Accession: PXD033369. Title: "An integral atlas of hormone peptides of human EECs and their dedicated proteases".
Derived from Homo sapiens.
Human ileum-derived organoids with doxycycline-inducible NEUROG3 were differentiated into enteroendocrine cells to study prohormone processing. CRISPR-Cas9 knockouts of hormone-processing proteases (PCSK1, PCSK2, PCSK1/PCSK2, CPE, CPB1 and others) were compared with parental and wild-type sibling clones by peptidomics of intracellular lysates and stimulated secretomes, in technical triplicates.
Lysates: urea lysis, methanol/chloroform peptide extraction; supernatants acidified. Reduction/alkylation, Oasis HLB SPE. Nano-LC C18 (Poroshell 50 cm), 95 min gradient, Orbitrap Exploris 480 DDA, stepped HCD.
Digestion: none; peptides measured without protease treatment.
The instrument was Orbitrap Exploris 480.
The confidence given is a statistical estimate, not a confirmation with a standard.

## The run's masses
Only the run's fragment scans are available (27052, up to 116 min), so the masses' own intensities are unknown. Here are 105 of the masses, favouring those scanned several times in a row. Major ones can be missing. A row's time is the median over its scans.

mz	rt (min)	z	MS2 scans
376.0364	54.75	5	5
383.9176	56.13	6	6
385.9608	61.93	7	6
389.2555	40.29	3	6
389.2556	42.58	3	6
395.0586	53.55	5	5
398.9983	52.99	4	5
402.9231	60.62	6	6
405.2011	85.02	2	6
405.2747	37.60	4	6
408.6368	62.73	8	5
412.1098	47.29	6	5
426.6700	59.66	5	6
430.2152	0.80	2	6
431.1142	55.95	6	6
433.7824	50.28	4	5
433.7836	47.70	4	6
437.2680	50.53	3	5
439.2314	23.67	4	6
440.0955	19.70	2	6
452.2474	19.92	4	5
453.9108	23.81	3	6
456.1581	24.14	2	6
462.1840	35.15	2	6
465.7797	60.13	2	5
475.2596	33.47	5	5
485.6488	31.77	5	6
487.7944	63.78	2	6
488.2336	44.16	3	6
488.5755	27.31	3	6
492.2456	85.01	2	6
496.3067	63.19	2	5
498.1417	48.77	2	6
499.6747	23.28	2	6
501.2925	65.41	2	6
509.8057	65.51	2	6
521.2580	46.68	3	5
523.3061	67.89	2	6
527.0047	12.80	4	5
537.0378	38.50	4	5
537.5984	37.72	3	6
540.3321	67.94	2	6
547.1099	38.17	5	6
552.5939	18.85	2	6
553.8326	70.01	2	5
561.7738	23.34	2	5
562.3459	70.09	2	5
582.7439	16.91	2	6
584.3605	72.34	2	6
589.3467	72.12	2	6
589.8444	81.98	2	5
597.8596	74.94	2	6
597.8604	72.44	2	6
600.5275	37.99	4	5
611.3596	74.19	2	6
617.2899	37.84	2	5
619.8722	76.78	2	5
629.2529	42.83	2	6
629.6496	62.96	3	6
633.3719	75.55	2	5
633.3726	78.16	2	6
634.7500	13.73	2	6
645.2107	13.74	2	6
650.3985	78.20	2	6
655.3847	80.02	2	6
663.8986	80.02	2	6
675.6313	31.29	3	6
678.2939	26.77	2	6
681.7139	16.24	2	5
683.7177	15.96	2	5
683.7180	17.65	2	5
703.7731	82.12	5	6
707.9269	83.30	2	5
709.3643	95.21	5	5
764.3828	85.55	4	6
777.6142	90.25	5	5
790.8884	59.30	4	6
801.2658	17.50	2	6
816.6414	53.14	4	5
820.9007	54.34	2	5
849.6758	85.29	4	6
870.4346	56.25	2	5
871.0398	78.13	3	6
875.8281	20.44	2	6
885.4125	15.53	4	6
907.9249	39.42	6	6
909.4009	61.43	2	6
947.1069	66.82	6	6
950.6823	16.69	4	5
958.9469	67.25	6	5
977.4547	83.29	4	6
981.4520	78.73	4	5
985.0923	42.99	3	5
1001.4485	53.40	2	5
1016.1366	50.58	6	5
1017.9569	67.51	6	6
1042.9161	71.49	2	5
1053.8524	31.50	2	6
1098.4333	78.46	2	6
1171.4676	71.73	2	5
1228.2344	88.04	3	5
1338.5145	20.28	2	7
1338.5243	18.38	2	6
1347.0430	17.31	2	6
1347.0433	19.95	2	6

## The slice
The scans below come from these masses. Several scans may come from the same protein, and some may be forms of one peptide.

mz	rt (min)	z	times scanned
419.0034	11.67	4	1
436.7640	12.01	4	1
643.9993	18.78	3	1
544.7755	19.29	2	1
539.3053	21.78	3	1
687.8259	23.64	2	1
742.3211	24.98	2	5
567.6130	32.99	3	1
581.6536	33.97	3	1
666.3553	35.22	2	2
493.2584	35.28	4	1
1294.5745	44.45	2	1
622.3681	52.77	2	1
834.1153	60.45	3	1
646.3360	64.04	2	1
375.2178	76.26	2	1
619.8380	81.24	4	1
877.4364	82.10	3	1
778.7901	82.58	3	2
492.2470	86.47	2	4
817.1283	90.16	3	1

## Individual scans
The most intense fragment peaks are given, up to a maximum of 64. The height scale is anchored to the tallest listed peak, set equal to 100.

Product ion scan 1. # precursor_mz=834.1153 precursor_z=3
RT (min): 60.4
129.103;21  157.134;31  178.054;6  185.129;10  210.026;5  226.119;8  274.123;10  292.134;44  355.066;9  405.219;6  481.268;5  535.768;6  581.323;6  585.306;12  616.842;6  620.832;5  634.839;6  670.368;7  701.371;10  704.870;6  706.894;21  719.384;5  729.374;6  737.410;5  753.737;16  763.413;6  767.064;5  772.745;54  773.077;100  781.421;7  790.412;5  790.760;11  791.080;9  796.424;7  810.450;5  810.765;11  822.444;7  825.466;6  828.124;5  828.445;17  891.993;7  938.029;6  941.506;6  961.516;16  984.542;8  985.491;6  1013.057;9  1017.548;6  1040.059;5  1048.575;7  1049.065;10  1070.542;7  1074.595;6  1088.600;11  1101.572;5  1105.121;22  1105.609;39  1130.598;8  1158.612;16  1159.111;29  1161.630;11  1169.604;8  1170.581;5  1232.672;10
Assignment: AIGPQC(+57.02)SKVEVVASLKNGKEIC(+57.02)L [0.99]
Protein: C-X-C motif chemokine 5 (CXCL5, P42830)
Peak identities: 157.13 a2, 185.13 b2, 226.12 internal PQ, 274.12 y2-18, 292.13 y2, 405.22 y3, 481.27 y8^2+, 535.77 b10^2+, 581.32 y10^2+, 585.31 b11^2+, 616.84 y11^2+, 634.84 b12^2+, 670.37 b13^2+, 701.37 y6-18, 704.87 b14-18^2+, 706.89 y13-18^2+, 719.38 y6, 753.74 y20^3+, 772.75 y21^3+, 773.08 y21^3+ isotope, 825.47 b16-18^2+, 828.12 prec-18^3+, 828.45 prec-17^3+, 941.51 b9, 961.52 y8, 1017.55 y18^2+, 1040.06 b20-17^2+, 1048.58 b20^2+, 1070.54 b10, 1074.60 y9, 1105.12 b21^2+, 1158.61 y21^2+, 1159.11 y21^2+ isotope, 1161.63 y10, 1169.60 b11, 1232.67 y11

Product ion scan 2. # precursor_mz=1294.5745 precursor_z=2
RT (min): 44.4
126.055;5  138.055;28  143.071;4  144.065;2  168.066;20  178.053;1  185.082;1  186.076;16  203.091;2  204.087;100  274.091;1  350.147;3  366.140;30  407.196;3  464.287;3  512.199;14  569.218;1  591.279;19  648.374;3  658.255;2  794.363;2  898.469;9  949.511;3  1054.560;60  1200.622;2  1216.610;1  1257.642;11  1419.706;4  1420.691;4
Assignment: no reliable match

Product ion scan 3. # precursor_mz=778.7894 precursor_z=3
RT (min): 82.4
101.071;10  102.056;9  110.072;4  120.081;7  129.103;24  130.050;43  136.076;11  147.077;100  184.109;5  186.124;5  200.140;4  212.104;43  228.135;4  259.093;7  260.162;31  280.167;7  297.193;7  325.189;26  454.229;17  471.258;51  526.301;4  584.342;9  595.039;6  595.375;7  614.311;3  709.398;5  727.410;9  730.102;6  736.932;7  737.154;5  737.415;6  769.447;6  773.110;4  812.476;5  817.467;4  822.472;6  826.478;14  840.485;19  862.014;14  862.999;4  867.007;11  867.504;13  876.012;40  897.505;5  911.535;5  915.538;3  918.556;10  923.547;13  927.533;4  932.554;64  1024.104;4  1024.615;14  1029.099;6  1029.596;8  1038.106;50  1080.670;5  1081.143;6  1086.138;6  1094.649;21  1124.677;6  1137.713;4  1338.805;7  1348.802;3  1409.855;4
Assignment: EELNKLLGKVTIAQGGVLPNIQ [0.99]
Protein: Histone H2A type 1-D (H2AC7, P20671) (or a close relative)
Peak identities: 101.07 Imm-Q, 102.06 a1, 130.05 y1-17, 147.08 y1, 184.11 internal PN-28, 186.12 internal GK, 200.14 internal LN-28, 212.10 internal PN, 228.14 internal LN, 259.09 b2, 260.16 y2, 325.19 internal LPN, 454.23 y4-17, 471.26 y4, 584.34 y5, 614.31 b5, 709.40 b6-18, 727.41 b6, 769.45 b14^2+, 773.11 prec-17^3+, 817.47 b16-18^2+, 822.47 b7-18, 826.48 b16^2+, 840.49 b7, 867.01 b17-18^2+, 867.50 b17-17^2+, 876.01 b17^2+, 897.51 b8, 923.55 b18-18^2+, 932.55 b18^2+, 1029.10 b20-18^2+, 1029.60 b20-17^2+, 1038.11 b20^2+, 1086.14 b21-17^2+, 1094.65 b21^2+, 1124.68 b10, 1338.81 b12, 1409.86 b13

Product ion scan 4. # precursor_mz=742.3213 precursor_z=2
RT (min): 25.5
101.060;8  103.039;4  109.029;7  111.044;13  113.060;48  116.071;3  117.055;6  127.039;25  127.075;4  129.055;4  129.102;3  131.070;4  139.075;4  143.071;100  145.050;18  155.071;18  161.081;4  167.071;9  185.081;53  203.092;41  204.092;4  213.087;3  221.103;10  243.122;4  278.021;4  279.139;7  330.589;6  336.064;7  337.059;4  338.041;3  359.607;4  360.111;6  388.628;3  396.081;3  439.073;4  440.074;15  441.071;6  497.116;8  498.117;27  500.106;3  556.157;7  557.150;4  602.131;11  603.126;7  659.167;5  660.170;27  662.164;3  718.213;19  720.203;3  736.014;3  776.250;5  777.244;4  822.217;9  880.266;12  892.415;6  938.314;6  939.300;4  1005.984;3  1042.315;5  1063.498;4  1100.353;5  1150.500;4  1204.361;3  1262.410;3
Assignment: no confident match

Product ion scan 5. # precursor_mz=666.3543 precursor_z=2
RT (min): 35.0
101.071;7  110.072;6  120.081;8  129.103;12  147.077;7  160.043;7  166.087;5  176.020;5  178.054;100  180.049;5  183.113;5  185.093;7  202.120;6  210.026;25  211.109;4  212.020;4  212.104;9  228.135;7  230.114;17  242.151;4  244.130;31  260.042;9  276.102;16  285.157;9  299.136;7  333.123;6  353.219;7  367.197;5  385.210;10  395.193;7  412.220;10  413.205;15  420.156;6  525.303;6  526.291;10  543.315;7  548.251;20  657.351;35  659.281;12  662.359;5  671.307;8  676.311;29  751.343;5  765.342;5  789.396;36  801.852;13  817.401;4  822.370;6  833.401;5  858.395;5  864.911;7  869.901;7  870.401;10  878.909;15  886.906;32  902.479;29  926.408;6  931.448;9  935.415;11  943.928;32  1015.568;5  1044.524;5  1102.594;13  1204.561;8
Assignment: QTSILIQKSGPC(+57.02) [0.99]
Protein: Serine protease inhibitor Kazal-type 1 (SPINK1, P00995)
Peak identities: 101.07 a1, 202.12 a2, 212.10 b2-18, 230.11 b2, 276.10 y2, 299.14 b3-18, 333.12 y3, 412.22 b4-18, 413.21 b4-17, 420.16 y4, 525.30 b5-18, 526.29 b5-17, 543.32 b5, 548.25 y5, 657.35 prec-18^2+, 659.28 y6-17, 676.31 y6, 789.40 y7, 902.48 y8, 1015.57 y9, 1102.59 y10
Probable co-eluting peptide: INGITC(+57.02)HC(+57.02)INGRLSC(+57.02)PQ, charge 3, m/z 667.32; its peaks: 147.08 y1, 228.14 b2, 244.13 y2, 285.16 b3, 817.40 y7, 931.45 y8, 1044.52 y9, 1204.56 y10

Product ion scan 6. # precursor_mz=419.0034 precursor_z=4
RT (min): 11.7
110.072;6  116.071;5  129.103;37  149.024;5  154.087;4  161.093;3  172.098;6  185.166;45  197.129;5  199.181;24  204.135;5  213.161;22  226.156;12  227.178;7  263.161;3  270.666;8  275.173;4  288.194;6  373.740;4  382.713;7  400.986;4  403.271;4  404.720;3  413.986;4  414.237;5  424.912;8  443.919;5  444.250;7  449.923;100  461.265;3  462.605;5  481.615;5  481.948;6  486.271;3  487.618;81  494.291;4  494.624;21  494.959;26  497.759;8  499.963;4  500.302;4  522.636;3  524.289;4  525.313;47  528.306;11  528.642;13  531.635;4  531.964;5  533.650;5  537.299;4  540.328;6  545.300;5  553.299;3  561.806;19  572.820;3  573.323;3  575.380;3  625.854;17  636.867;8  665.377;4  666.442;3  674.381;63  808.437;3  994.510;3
Assignment: VLLPKKTESHHKAKG [0.99]
Protein: Histone H2A type 1-D (H2AC7, P20671) (or a close relative)
Peak identities: 110.07 Imm-H, 185.17 a2, 199.18 internal LL-28, 204.14 y2, 213.16 b2, 226.16 internal PK, 227.18 internal LL, 270.67 y5^2+, 275.17 y3, 382.71 y7^2+, 403.27 y4, 449.92 y12^3+, 487.62 y13^3+, 497.76 y9^2+, 525.31 y14^3+, 540.33 y5, 561.81 y10^2+, 625.85 y11^2+, 665.38 y12-18^2+, 674.38 y12^2+, 994.51 y9

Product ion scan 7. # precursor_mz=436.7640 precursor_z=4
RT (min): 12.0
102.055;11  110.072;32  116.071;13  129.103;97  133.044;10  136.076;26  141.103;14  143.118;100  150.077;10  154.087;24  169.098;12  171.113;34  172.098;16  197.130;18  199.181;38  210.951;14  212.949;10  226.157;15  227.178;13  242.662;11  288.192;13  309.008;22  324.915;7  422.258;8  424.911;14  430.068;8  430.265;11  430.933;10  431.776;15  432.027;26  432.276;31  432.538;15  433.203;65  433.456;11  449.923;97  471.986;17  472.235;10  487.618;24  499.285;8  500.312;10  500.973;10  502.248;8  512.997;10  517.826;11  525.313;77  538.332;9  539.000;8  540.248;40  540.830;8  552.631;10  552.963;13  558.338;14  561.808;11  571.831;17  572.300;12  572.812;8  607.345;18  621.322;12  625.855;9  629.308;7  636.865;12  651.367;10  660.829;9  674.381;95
Relative to scan 6, the neutral mass is about 71.04 Da heavier. Shared peaks include that scan's y10^2+, y11^2+, y12^2+, y12^3+, y13^3+ and y14^3+.
Assignment: AVLLPKKTESHHKAKG [0.90]
Protein: Histone H2A type 1-D (H2AC7, P20671) (or a close relative)
Peak identities: 102.06 Imm-E, 110.07 Imm-H, 143.12 a2, 171.11 b2, 449.92 y12^3+, 487.62 y13^3+, 525.31 y14^3+, 558.34 y15^3+, 561.81 y10^2+, 625.86 y11^2+, 674.38 y12^2+

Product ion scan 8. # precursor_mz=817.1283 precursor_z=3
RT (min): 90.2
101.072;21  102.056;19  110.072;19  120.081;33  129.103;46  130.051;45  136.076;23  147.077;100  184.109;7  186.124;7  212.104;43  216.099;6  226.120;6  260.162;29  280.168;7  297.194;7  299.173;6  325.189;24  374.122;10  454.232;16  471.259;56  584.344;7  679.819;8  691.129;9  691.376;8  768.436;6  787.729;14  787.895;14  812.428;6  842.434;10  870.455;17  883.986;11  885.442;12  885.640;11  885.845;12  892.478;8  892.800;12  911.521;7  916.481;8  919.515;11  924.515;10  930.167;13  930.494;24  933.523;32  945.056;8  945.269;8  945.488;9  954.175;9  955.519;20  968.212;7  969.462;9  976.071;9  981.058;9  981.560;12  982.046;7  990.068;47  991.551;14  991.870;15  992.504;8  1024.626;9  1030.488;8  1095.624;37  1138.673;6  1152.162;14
Compared with scan 3, this peptide measures about 115.02 Da heavier. Recurring here: that scan's y1, y2, y4 and y5. Moved by the same mass, divided by the ion's charge: that scan's b6 to 842.43 (b7 here), b7 to 955.52 (b8 here), b16^2+ to 883.99 (b17^2+ here), b17^2+ to 933.52 (b18^2+ here), b18^2+ to 990.07 (b19^2+ here).
Assignment: DEELNKLLGKVTIAQGGVLPNIQ [0.90]
Protein: Histone H2A type 1-D (H2AC7, P20671) (or a close relative)
Peak identities: 101.07 Imm-Q, 102.06 Imm-E, 130.05 y1-17, 147.08 y1, 184.11 internal PN-28, 186.12 internal GK, 212.10 internal PN, 260.16 y2, 325.19 internal LPN, 374.12 b3, 454.23 y4-17, 471.26 y4, 584.34 y5, 842.43 b7, 883.99 b17^2+, 924.52 b18-18^2+, 933.52 b18^2+, 955.52 b8, 981.06 b19-18^2+, 981.56 b19-17^2+, 990.07 b19^2+, 1095.62 b21^2+, 1152.16 b22^2+

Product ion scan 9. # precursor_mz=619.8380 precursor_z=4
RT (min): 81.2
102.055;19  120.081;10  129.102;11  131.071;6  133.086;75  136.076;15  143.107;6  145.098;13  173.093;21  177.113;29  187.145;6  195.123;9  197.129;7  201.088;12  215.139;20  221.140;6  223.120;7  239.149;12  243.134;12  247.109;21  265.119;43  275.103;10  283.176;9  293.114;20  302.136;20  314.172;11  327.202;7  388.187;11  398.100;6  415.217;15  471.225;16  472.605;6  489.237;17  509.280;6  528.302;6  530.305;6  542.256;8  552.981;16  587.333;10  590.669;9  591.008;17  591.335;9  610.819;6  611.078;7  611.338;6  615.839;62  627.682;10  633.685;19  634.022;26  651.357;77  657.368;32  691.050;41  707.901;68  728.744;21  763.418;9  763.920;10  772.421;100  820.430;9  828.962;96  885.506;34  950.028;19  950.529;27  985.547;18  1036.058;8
Assignment: EYLTAEILELAGNAARDNKKTR [0.99]
Protein: Histone H2A type 1-D (H2AC7, P20671) (or a close relative)
Peak identities: 102.06 a1, 136.08 Imm-Y, 145.10 internal TA-28, 173.09 internal TA, 187.15 internal LT-28, 197.13 internal LT-18, 201.09 internal AE, 215.14 internal LT, 243.13 internal EI, 265.12 a2, 275.10 b2-18, 293.11 b2, 302.14 internal TAE, 314.17 internal AEI, 388.19 b3-18, 415.22 internal LTAE, 489.24 b4-18, 530.31 y9^2+, 552.98 y15^3+, 587.33 y10^2+, 590.67 y16^3+, 591.01 y16^3+ isotope, 615.84 y11^2+, 633.69 y17^3+, 634.02 y17^3+ isotope, 651.36 y12^2+, 657.37 y18^3+, 691.05 y19^3+, 707.90 y13^2+, 728.74 y20^3+, 763.42 y14-18^2+, 763.92 y14-18^2+ isotope, 772.42 y14^2+, 828.96 y15^2+, 885.51 y16^2+, 950.03 y17^2+, 950.53 y17^2+ isotope, 985.55 y18^2+

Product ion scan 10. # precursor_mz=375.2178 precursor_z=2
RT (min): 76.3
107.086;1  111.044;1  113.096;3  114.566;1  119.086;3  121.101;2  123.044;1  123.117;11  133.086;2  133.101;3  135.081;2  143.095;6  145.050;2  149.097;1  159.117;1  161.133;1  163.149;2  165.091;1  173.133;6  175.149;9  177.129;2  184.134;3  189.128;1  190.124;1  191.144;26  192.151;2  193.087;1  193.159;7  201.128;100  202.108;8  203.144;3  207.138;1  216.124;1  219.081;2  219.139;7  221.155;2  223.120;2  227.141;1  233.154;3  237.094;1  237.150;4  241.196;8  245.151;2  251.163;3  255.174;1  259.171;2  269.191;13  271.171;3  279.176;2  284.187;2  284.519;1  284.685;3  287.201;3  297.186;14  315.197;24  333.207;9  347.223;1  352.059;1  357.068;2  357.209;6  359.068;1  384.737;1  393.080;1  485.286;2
Assignment: no confident match

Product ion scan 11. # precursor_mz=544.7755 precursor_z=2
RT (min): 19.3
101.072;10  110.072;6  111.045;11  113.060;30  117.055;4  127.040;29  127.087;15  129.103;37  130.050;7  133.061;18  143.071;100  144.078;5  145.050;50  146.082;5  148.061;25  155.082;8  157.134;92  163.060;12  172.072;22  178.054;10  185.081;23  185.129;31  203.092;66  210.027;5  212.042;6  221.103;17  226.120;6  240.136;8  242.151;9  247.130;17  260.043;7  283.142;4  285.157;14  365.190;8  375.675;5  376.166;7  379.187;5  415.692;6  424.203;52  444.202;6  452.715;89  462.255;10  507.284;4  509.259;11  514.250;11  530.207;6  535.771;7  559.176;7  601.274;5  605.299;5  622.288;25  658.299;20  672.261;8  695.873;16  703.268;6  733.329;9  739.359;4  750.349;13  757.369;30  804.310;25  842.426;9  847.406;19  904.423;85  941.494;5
Compared with scan 1, the neutral mass is about 1411.79 Da lighter. The peaks in common include scan 1's b2 and b9. Shifted by that mass, divided by the ion's charge: that scan's y21^2+ to 452.72 (y8^2+ here).
Assignment: AIGPQC(+57.02)SKVE [0.99]
Protein: C-X-C motif chemokine 5 (CXCL5, P42830)
Peak identities: 101.07 Imm-Q, 127.09 internal GP-28, 130.05 y1-18, 148.06 y1, 155.08 internal GP, 157.13 a2, 185.13 b2, 226.12 internal PQ, 242.15 b3, 247.13 y2, 283.14 internal GPQ, 375.68 y6^2+, 376.17 internal C(+57.02)SK, 415.69 y7-17^2+, 424.20 y7^2+, 444.20 y8-17^2+, 452.72 y8^2+, 462.26 y4, 509.26 y9^2+, 535.77 prec-18^2+, 601.27 internal PQC(+57.02)SK, 622.29 y5, 733.33 y6-17, 750.35 y6, 842.43 b8, 847.41 y7, 904.42 y8, 941.49 b9

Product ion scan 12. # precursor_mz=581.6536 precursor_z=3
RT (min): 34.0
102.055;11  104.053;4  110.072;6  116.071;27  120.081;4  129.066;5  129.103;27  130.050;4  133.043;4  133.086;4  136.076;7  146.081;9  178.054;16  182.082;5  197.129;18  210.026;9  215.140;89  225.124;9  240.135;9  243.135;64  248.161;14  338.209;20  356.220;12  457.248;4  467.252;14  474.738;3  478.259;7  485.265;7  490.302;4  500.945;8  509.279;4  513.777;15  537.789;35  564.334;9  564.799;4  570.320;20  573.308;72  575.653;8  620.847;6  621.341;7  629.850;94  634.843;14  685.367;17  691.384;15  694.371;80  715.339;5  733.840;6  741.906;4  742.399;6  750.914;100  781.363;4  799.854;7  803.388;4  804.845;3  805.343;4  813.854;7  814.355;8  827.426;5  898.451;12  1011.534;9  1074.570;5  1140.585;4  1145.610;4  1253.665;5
Assignment: EILELAGNAARDNKKT [0.99]
Protein: Histone H2A type 1-D (H2AC7, P20671) (or a close relative)
Peak identities: 102.06 a1, 116.07 y2-17^2+, 129.07 internal AG, 215.14 a2, 225.12 b2-18, 243.14 b2, 248.16 y2, 338.21 b3-18, 356.22 b3, 467.25 b4-18, 485.27 b4, 490.30 y4, 500.95 y14^3+, 509.28 y9^2+, 537.79 y10^2+, 564.80 y11-17^2+, 573.31 y11^2+, 575.65 prec-18^3+, 620.85 y12-18^2+, 621.34 y12-17^2+, 629.85 y12^2+, 685.37 y13-18^2+, 694.37 y13^2+, 741.91 y14-18^2+, 742.40 y14-17^2+, 750.91 y14^2+, 1074.57 y10, 1145.61 y11, 1253.67 b12

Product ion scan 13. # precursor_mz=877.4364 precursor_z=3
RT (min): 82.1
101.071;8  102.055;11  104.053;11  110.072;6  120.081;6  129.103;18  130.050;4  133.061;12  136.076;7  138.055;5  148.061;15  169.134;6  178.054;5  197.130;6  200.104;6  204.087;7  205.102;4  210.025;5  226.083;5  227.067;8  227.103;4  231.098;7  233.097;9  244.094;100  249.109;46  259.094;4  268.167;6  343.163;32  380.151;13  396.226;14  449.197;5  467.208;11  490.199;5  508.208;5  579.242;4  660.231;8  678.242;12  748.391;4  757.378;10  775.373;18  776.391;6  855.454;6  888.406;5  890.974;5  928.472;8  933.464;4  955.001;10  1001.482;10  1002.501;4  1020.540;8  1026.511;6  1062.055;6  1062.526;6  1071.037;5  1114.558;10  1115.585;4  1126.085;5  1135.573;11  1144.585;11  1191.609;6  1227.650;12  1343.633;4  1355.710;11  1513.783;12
Assignment: DQVPDTESETKILLQGTPVAQMTE [0.90]
Protein: Complement C3 (C3, Q2UVX4, Bos taurus), a common contaminant
Peak identities: 101.07 Imm-Q, 102.06 Imm-E, 104.05 Imm-M, 130.05 y1-18, 148.06 y1, 169.13 internal VP-28, 197.13 internal VP, 200.10 internal AQ, 205.10 internal MT-28, 226.08 b2-18, 227.07 b2-17, 231.10 y2-18, 233.10 internal MT, 244.09 b2, 249.11 y2, 268.17 internal PVA, 343.16 b3, 380.15 y3, 396.23 internal PVAQ, 490.20 y4-18, 508.21 y4, 579.24 y5, 775.37 y7, 776.39 b14-18^2+, 928.47 b17^2+, 1062.06 b20^2+, 1126.09 b21^2+, 1135.57 y21-18^2+, 1144.59 y21^2+, 1191.61 b22^2+, 1343.63 b12

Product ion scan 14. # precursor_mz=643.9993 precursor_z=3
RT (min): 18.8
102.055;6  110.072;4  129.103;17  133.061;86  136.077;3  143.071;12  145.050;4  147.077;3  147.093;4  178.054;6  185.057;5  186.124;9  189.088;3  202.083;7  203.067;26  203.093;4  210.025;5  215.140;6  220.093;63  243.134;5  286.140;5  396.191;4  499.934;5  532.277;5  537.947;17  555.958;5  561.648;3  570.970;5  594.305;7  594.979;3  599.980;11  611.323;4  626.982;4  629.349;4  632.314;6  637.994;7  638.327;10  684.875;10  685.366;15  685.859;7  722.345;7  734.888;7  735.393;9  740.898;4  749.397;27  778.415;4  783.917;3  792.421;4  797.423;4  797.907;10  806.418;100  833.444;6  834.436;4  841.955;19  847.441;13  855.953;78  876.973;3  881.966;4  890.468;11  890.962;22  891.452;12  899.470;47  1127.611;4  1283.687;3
Assignment: LEGKKWRVENQENVSN [0.90]
Protein: Adenylyl cyclase-associated protein 1 (CAP1, Q01518)
Peak identities: 102.06 Imm-E, 133.06 y1, 186.12 internal GK, 202.08 y2-18, 203.07 y2-17, 215.14 a2, 220.09 y2, 243.13 b2, 637.99 prec-18^3+, 638.33 prec-17^3+, 684.88 b11^2+, 749.40 b12^2+, 797.91 b13-17^2+, 806.42 b13^2+, 847.44 b14-17^2+, 855.95 b14^2+, 890.47 b15-18^2+, 890.96 b15-17^2+, 899.47 b15^2+

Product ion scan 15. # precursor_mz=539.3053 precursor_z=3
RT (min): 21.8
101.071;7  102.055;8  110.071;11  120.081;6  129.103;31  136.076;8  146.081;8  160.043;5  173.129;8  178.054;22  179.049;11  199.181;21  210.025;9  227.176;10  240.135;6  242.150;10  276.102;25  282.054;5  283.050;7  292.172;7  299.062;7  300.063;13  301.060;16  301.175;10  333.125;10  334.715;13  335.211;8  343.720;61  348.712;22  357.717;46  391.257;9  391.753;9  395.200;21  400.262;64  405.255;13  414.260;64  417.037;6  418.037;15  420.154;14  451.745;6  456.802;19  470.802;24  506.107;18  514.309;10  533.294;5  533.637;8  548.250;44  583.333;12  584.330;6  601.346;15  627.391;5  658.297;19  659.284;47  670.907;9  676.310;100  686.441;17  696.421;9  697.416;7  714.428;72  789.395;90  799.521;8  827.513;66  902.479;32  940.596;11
Against scan 5, this peptide measures about 284.20 Da heavier. Recurring here: that scan's y2, y3, y4, y5, y6, y7 and y8. Shifted by that mass: that scan's b2 to 514.31 (b4 here), b5 to 827.51 (b7 here).
Assignment: KRQTSILIQKSGPC(+57.02) [0.99]
Protein: Serine protease inhibitor Kazal-type 1 (SPINK1, P00995)
Peak identities: 101.07 Imm-Q, 179.05 y1, 199.18 internal IL-28, 227.18 internal IL, 242.15 internal IQ, 276.10 y2, 292.17 b5-18^2+, 301.18 b5^2+, 333.13 y3, 348.71 b6-18^2+, 357.72 b6^2+, 395.20 y7^2+, 405.26 b7-18^2+, 414.26 b7^2+, 420.15 y4, 451.75 y8^2+, 470.80 b8^2+, 514.31 b4, 548.25 y5, 583.33 b5-18, 601.35 b5, 658.30 y6-18, 659.28 y6-17, 670.91 b12^2+, 676.31 y6, 696.42 b6-18, 714.43 b6, 789.40 y7, 799.52 a7, 827.51 b7, 902.48 y8, 940.60 b8

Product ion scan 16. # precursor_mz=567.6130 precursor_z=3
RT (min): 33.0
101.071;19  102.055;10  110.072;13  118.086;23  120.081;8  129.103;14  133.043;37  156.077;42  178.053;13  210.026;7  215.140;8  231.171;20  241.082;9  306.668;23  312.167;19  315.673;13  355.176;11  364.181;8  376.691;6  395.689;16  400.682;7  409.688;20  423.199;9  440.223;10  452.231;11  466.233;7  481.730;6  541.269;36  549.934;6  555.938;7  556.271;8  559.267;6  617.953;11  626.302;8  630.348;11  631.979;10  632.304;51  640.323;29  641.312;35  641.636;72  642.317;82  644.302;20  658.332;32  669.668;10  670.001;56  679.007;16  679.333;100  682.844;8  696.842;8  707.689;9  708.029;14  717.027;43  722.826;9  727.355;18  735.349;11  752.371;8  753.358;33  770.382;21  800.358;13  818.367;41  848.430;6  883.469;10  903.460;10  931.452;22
Assignment: ELRC(+57.02)VC(+57.02)LQTTQGVH [0.99]
Protein: C-X-C motif chemokine 5 (CXCL5, P42830)
Peak identities: 101.07 Imm-Q, 102.06 a1, 110.07 Imm-H, 133.04 Imm-C(cam), 156.08 y1, 215.14 a2, 312.17 y3, 376.69 y7-18^2+, 400.68 b6-18^2+, 409.69 b6^2+, 423.20 y4-17, 440.22 y4, 466.23 b7^2+, 541.27 y5, 559.27 b4, 640.32 b5-18, 641.31 b5-17, 642.32 y6, 658.33 b5, 752.37 y7-18, 753.36 y7-17, 770.38 y7, 800.36 b6-18, 818.37 b6, 883.47 y8, 903.46 a7, 931.45 b7

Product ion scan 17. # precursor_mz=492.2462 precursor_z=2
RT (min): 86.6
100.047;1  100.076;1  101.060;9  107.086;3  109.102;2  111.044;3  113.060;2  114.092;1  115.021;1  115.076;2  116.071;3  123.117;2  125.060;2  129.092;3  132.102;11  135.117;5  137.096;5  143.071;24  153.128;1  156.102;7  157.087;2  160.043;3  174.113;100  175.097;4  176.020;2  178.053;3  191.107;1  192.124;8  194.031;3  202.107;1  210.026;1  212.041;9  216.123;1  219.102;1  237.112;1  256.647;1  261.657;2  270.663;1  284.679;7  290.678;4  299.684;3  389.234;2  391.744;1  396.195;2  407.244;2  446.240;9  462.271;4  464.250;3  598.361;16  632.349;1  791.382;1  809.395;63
Assignment: unknown

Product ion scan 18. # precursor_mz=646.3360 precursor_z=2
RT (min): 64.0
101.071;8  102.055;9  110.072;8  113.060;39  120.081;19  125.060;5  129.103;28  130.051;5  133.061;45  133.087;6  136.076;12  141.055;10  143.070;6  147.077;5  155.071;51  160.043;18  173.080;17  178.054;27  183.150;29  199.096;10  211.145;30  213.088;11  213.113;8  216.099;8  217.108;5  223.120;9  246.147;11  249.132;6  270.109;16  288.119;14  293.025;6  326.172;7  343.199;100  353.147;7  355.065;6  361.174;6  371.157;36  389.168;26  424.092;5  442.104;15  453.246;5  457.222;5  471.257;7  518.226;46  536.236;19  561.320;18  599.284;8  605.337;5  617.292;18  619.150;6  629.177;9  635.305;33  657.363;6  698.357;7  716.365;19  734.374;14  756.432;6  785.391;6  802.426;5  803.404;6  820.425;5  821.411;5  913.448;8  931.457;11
Assignment: (+42.01)-STGTFVVSQPLN [0.99]
Protein: 4-trimethylaminobutyraldehyde dehydrogenase (ALDH9A1, P49189)
Peak identities: 101.07 Imm-Q, 102.06 a1, 120.08 Imm-F, 130.05 b1, 133.06 y1, 183.15 internal PL-28, 211.15 internal PL, 213.09 b2-18, 216.10 internal SQ, 246.15 y2, 270.11 b3-18, 288.12 b3, 326.17 y3-17, 343.20 y3, 361.17 a4, 371.16 b4-18, 389.17 b4, 453.25 y4-18, 471.26 y4, 518.23 b5-18, 536.24 b5, 617.29 b6-18, 635.31 b6, 657.36 y6, 716.37 b7-18, 734.37 b7, 756.43 y7, 803.40 b8-18, 821.41 b8, 931.46 b9-18

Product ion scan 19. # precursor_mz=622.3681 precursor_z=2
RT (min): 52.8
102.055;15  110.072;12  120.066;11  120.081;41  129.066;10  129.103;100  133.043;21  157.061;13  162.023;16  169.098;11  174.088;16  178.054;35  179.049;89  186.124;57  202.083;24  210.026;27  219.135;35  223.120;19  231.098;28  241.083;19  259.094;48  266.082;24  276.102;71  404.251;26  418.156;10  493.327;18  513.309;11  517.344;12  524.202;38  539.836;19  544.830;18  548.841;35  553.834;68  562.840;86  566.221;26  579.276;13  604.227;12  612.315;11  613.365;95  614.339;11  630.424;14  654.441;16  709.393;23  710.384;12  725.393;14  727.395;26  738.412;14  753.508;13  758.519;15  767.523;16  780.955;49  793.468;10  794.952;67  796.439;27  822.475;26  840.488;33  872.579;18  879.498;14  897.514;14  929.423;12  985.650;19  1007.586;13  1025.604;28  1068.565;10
Compared with scan 3, this peptide measures about 1090.62 Da lighter. Recurring here: scan 3's b2, b6, b7 and b8.
Assignment: EELNKLLGKVT [0.99]
Protein: Histone H2A type 1-D (H2AC7, P20671) (or a close relative)
Peak identities: 102.06 a1, 120.07 y1, 186.12 internal GK, 219.14 y2, 231.10 a2, 241.08 b2-18, 259.09 b2, 404.25 y4, 493.33 y9^2+, 513.31 b9^2+, 517.34 y5, 548.84 y10-18^2+, 553.83 b10-18^2+, 562.84 b10^2+, 613.37 prec-18^2+, 630.42 y6, 709.39 b6-18, 710.38 b6-17, 727.40 b6, 758.52 y7, 822.48 b7-18, 840.49 b7, 872.58 y8, 879.50 b8-18, 897.51 b8, 985.65 y9, 1007.59 b9-18, 1025.60 b9

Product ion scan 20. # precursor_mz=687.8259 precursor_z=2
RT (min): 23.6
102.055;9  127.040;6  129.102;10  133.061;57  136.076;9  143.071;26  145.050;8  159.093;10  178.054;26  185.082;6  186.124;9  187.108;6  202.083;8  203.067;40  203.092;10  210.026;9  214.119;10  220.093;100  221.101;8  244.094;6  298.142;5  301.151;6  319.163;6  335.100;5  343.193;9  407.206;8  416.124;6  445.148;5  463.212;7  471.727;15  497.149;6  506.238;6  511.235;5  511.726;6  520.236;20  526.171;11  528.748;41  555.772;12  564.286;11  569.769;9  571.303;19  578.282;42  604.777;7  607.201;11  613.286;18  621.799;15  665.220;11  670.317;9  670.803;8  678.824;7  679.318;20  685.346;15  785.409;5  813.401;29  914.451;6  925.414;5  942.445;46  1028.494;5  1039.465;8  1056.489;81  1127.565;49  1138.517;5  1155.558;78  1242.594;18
Compared with scan 14, this peptide measures about 555.34 Da lighter. Shared peaks include that scan's y1 and y2. Shifted by that mass, divided by the ion's charge: scan 14's b11^2+ to 407.21 (b6^2+ here), b12^2+ to 471.73 (b7^2+ here), b13^2+ to 528.75 (b8^2+ here), b14^2+ to 578.28 (b9^2+ here), b15^2+ to 621.80 (b10^2+ here).
Assignment: WRVENQENVSN [0.99]
Protein: Adenylyl cyclase-associated protein 1 (CAP1, Q01518)
Peak identities: 102.06 Imm-E, 133.06 y1, 159.09 Imm-W, 186.12 internal NV-28, 187.11 internal VS, 202.08 y2-18, 203.07 y2-17, 214.12 internal NV, 220.09 y2, 244.09 internal EN, 301.15 y3-18, 319.16 y3, 343.19 b2, 407.21 b6^2+, 463.21 b7-17^2+, 471.73 b7^2+, 520.24 b8-17^2+, 528.75 b8^2+, 569.77 b9-17^2+, 571.30 b4, 578.28 b9^2+, 613.29 b10-17^2+, 621.80 b10^2+, 678.82 prec-18^2+, 679.32 prec-17^2+, 685.35 b5, 785.41 a6, 813.40 b6, 914.45 a7, 925.41 b7-17, 942.45 b7, 1028.49 a8, 1039.47 b8-17, 1056.49 b8, 1127.57 a9, 1155.56 b9, 1242.59 b10

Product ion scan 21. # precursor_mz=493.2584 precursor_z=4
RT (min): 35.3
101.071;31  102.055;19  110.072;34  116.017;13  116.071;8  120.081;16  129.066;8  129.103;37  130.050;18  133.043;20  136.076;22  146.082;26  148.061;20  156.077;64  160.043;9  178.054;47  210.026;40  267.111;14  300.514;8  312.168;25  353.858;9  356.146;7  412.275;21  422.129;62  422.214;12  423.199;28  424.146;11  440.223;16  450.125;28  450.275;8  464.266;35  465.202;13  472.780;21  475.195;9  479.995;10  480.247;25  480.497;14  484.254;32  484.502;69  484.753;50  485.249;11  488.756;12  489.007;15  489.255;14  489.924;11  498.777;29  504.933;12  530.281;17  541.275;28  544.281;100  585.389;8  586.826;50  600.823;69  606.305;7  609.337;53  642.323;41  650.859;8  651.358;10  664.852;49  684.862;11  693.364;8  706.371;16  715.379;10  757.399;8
Compared with scan 16, this peptide measures about 269.19 Da heavier. Shared peaks include scan 16's y1, y3, y4, y5 and y6. Moved by the same mass, divided by the ion's charge: that scan's b6^2+ to 544.28 (b8^2+ here), b7^2+ to 600.82 (b9^2+ here).
Assignment: LRELRC(+57.02)VC(+57.02)LQTTQGVH [0.99]
Protein: C-X-C motif chemokine 5 (CXCL5, P42830)
Peak identities: 101.07 Imm-Q, 102.06 Imm-E, 110.07 Imm-H, 133.04 Imm-C(cam), 156.08 y1, 312.17 y3, 422.21 y4-18, 423.20 y4-17, 440.22 y4, 464.27 b7^2+, 488.76 prec-18^4+, 489.01 prec-17^4+, 489.26 prec-17^4+ isotope, 541.28 y5, 544.28 b8^2+, 600.82 b9^2+, 642.32 y6, 664.85 b10^2+, 706.37 b11-18^2+, 715.38 b11^2+

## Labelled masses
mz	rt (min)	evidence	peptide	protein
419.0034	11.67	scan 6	VLLPKKTESHHKAKG	H2AC7 (or a close relative)
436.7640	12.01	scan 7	AVLLPKKTESHHKAKG	H2AC7 (or a close relative)
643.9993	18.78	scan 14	LEGKKWRVENQENVSN	CAP1
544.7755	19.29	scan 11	AIGPQC(+57.02)SKVE	CXCL5
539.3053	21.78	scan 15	KRQTSILIQKSGPC(+57.02)	SPINK1
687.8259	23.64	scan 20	WRVENQENVSN	CAP1
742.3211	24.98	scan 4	unknown	-
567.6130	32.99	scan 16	ELRC(+57.02)VC(+57.02)LQTTQGVH	CXCL5
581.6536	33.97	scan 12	EILELAGNAARDNKKT	H2AC7 (or a close relative)
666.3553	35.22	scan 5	QTSILIQKSGPC(+57.02)	SPINK1
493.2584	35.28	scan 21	LRELRC(+57.02)VC(+57.02)LQTTQGVH	CXCL5
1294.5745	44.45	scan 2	unknown	-
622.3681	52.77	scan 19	EELNKLLGKVT	H2AC7 (or a close relative)
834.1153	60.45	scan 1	AIGPQC(+57.02)SKVEVVASLKNGKEIC(+57.02)L	CXCL5
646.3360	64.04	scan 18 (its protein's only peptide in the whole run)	(+42.01)-STGTFVVSQPLN	ALDH9A1 (rests on one peptide)
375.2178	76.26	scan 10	unknown	-
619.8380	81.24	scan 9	EYLTAEILELAGNAARDNKKTR	H2AC7 (or a close relative)
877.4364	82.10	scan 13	DQVPDTESETKILLQGTPVAQMTE	C3 of Bos taurus, a contaminant
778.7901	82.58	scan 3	EELNKLLGKVTIAQGGVLPNIQ	H2AC7 (or a close relative)
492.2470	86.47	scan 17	unknown	-
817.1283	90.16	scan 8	DEELNKLLGKVTIAQGGVLPNIQ	H2AC7 (or a close relative)

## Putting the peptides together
- Scans 1, 11, 16 and 21: 4 peptides of C-X-C motif chemokine 5 (CXCL5, P42830). These scans cover residues 44-59 and 70-92 of its 114 residues.
- Scans 3, 6, 7, 8, 9, 12 and 19: 7 peptides of Histone H2A type 1-D (H2AC7, P20671). These scans cover residues 57-78 and 91-129 of its 130 residues. Each could also come from a close relative.
- Scans 5 and 15: 2 peptides of Serine protease inhibitor Kazal-type 1 (SPINK1, P00995). These scans cover residues 66-79 of its 79 residues.
- Scans 14 and 20: 2 peptides of Adenylyl cyclase-associated protein 1 (CAP1, Q01518). These scans cover residues 324-339 of its 475 residues.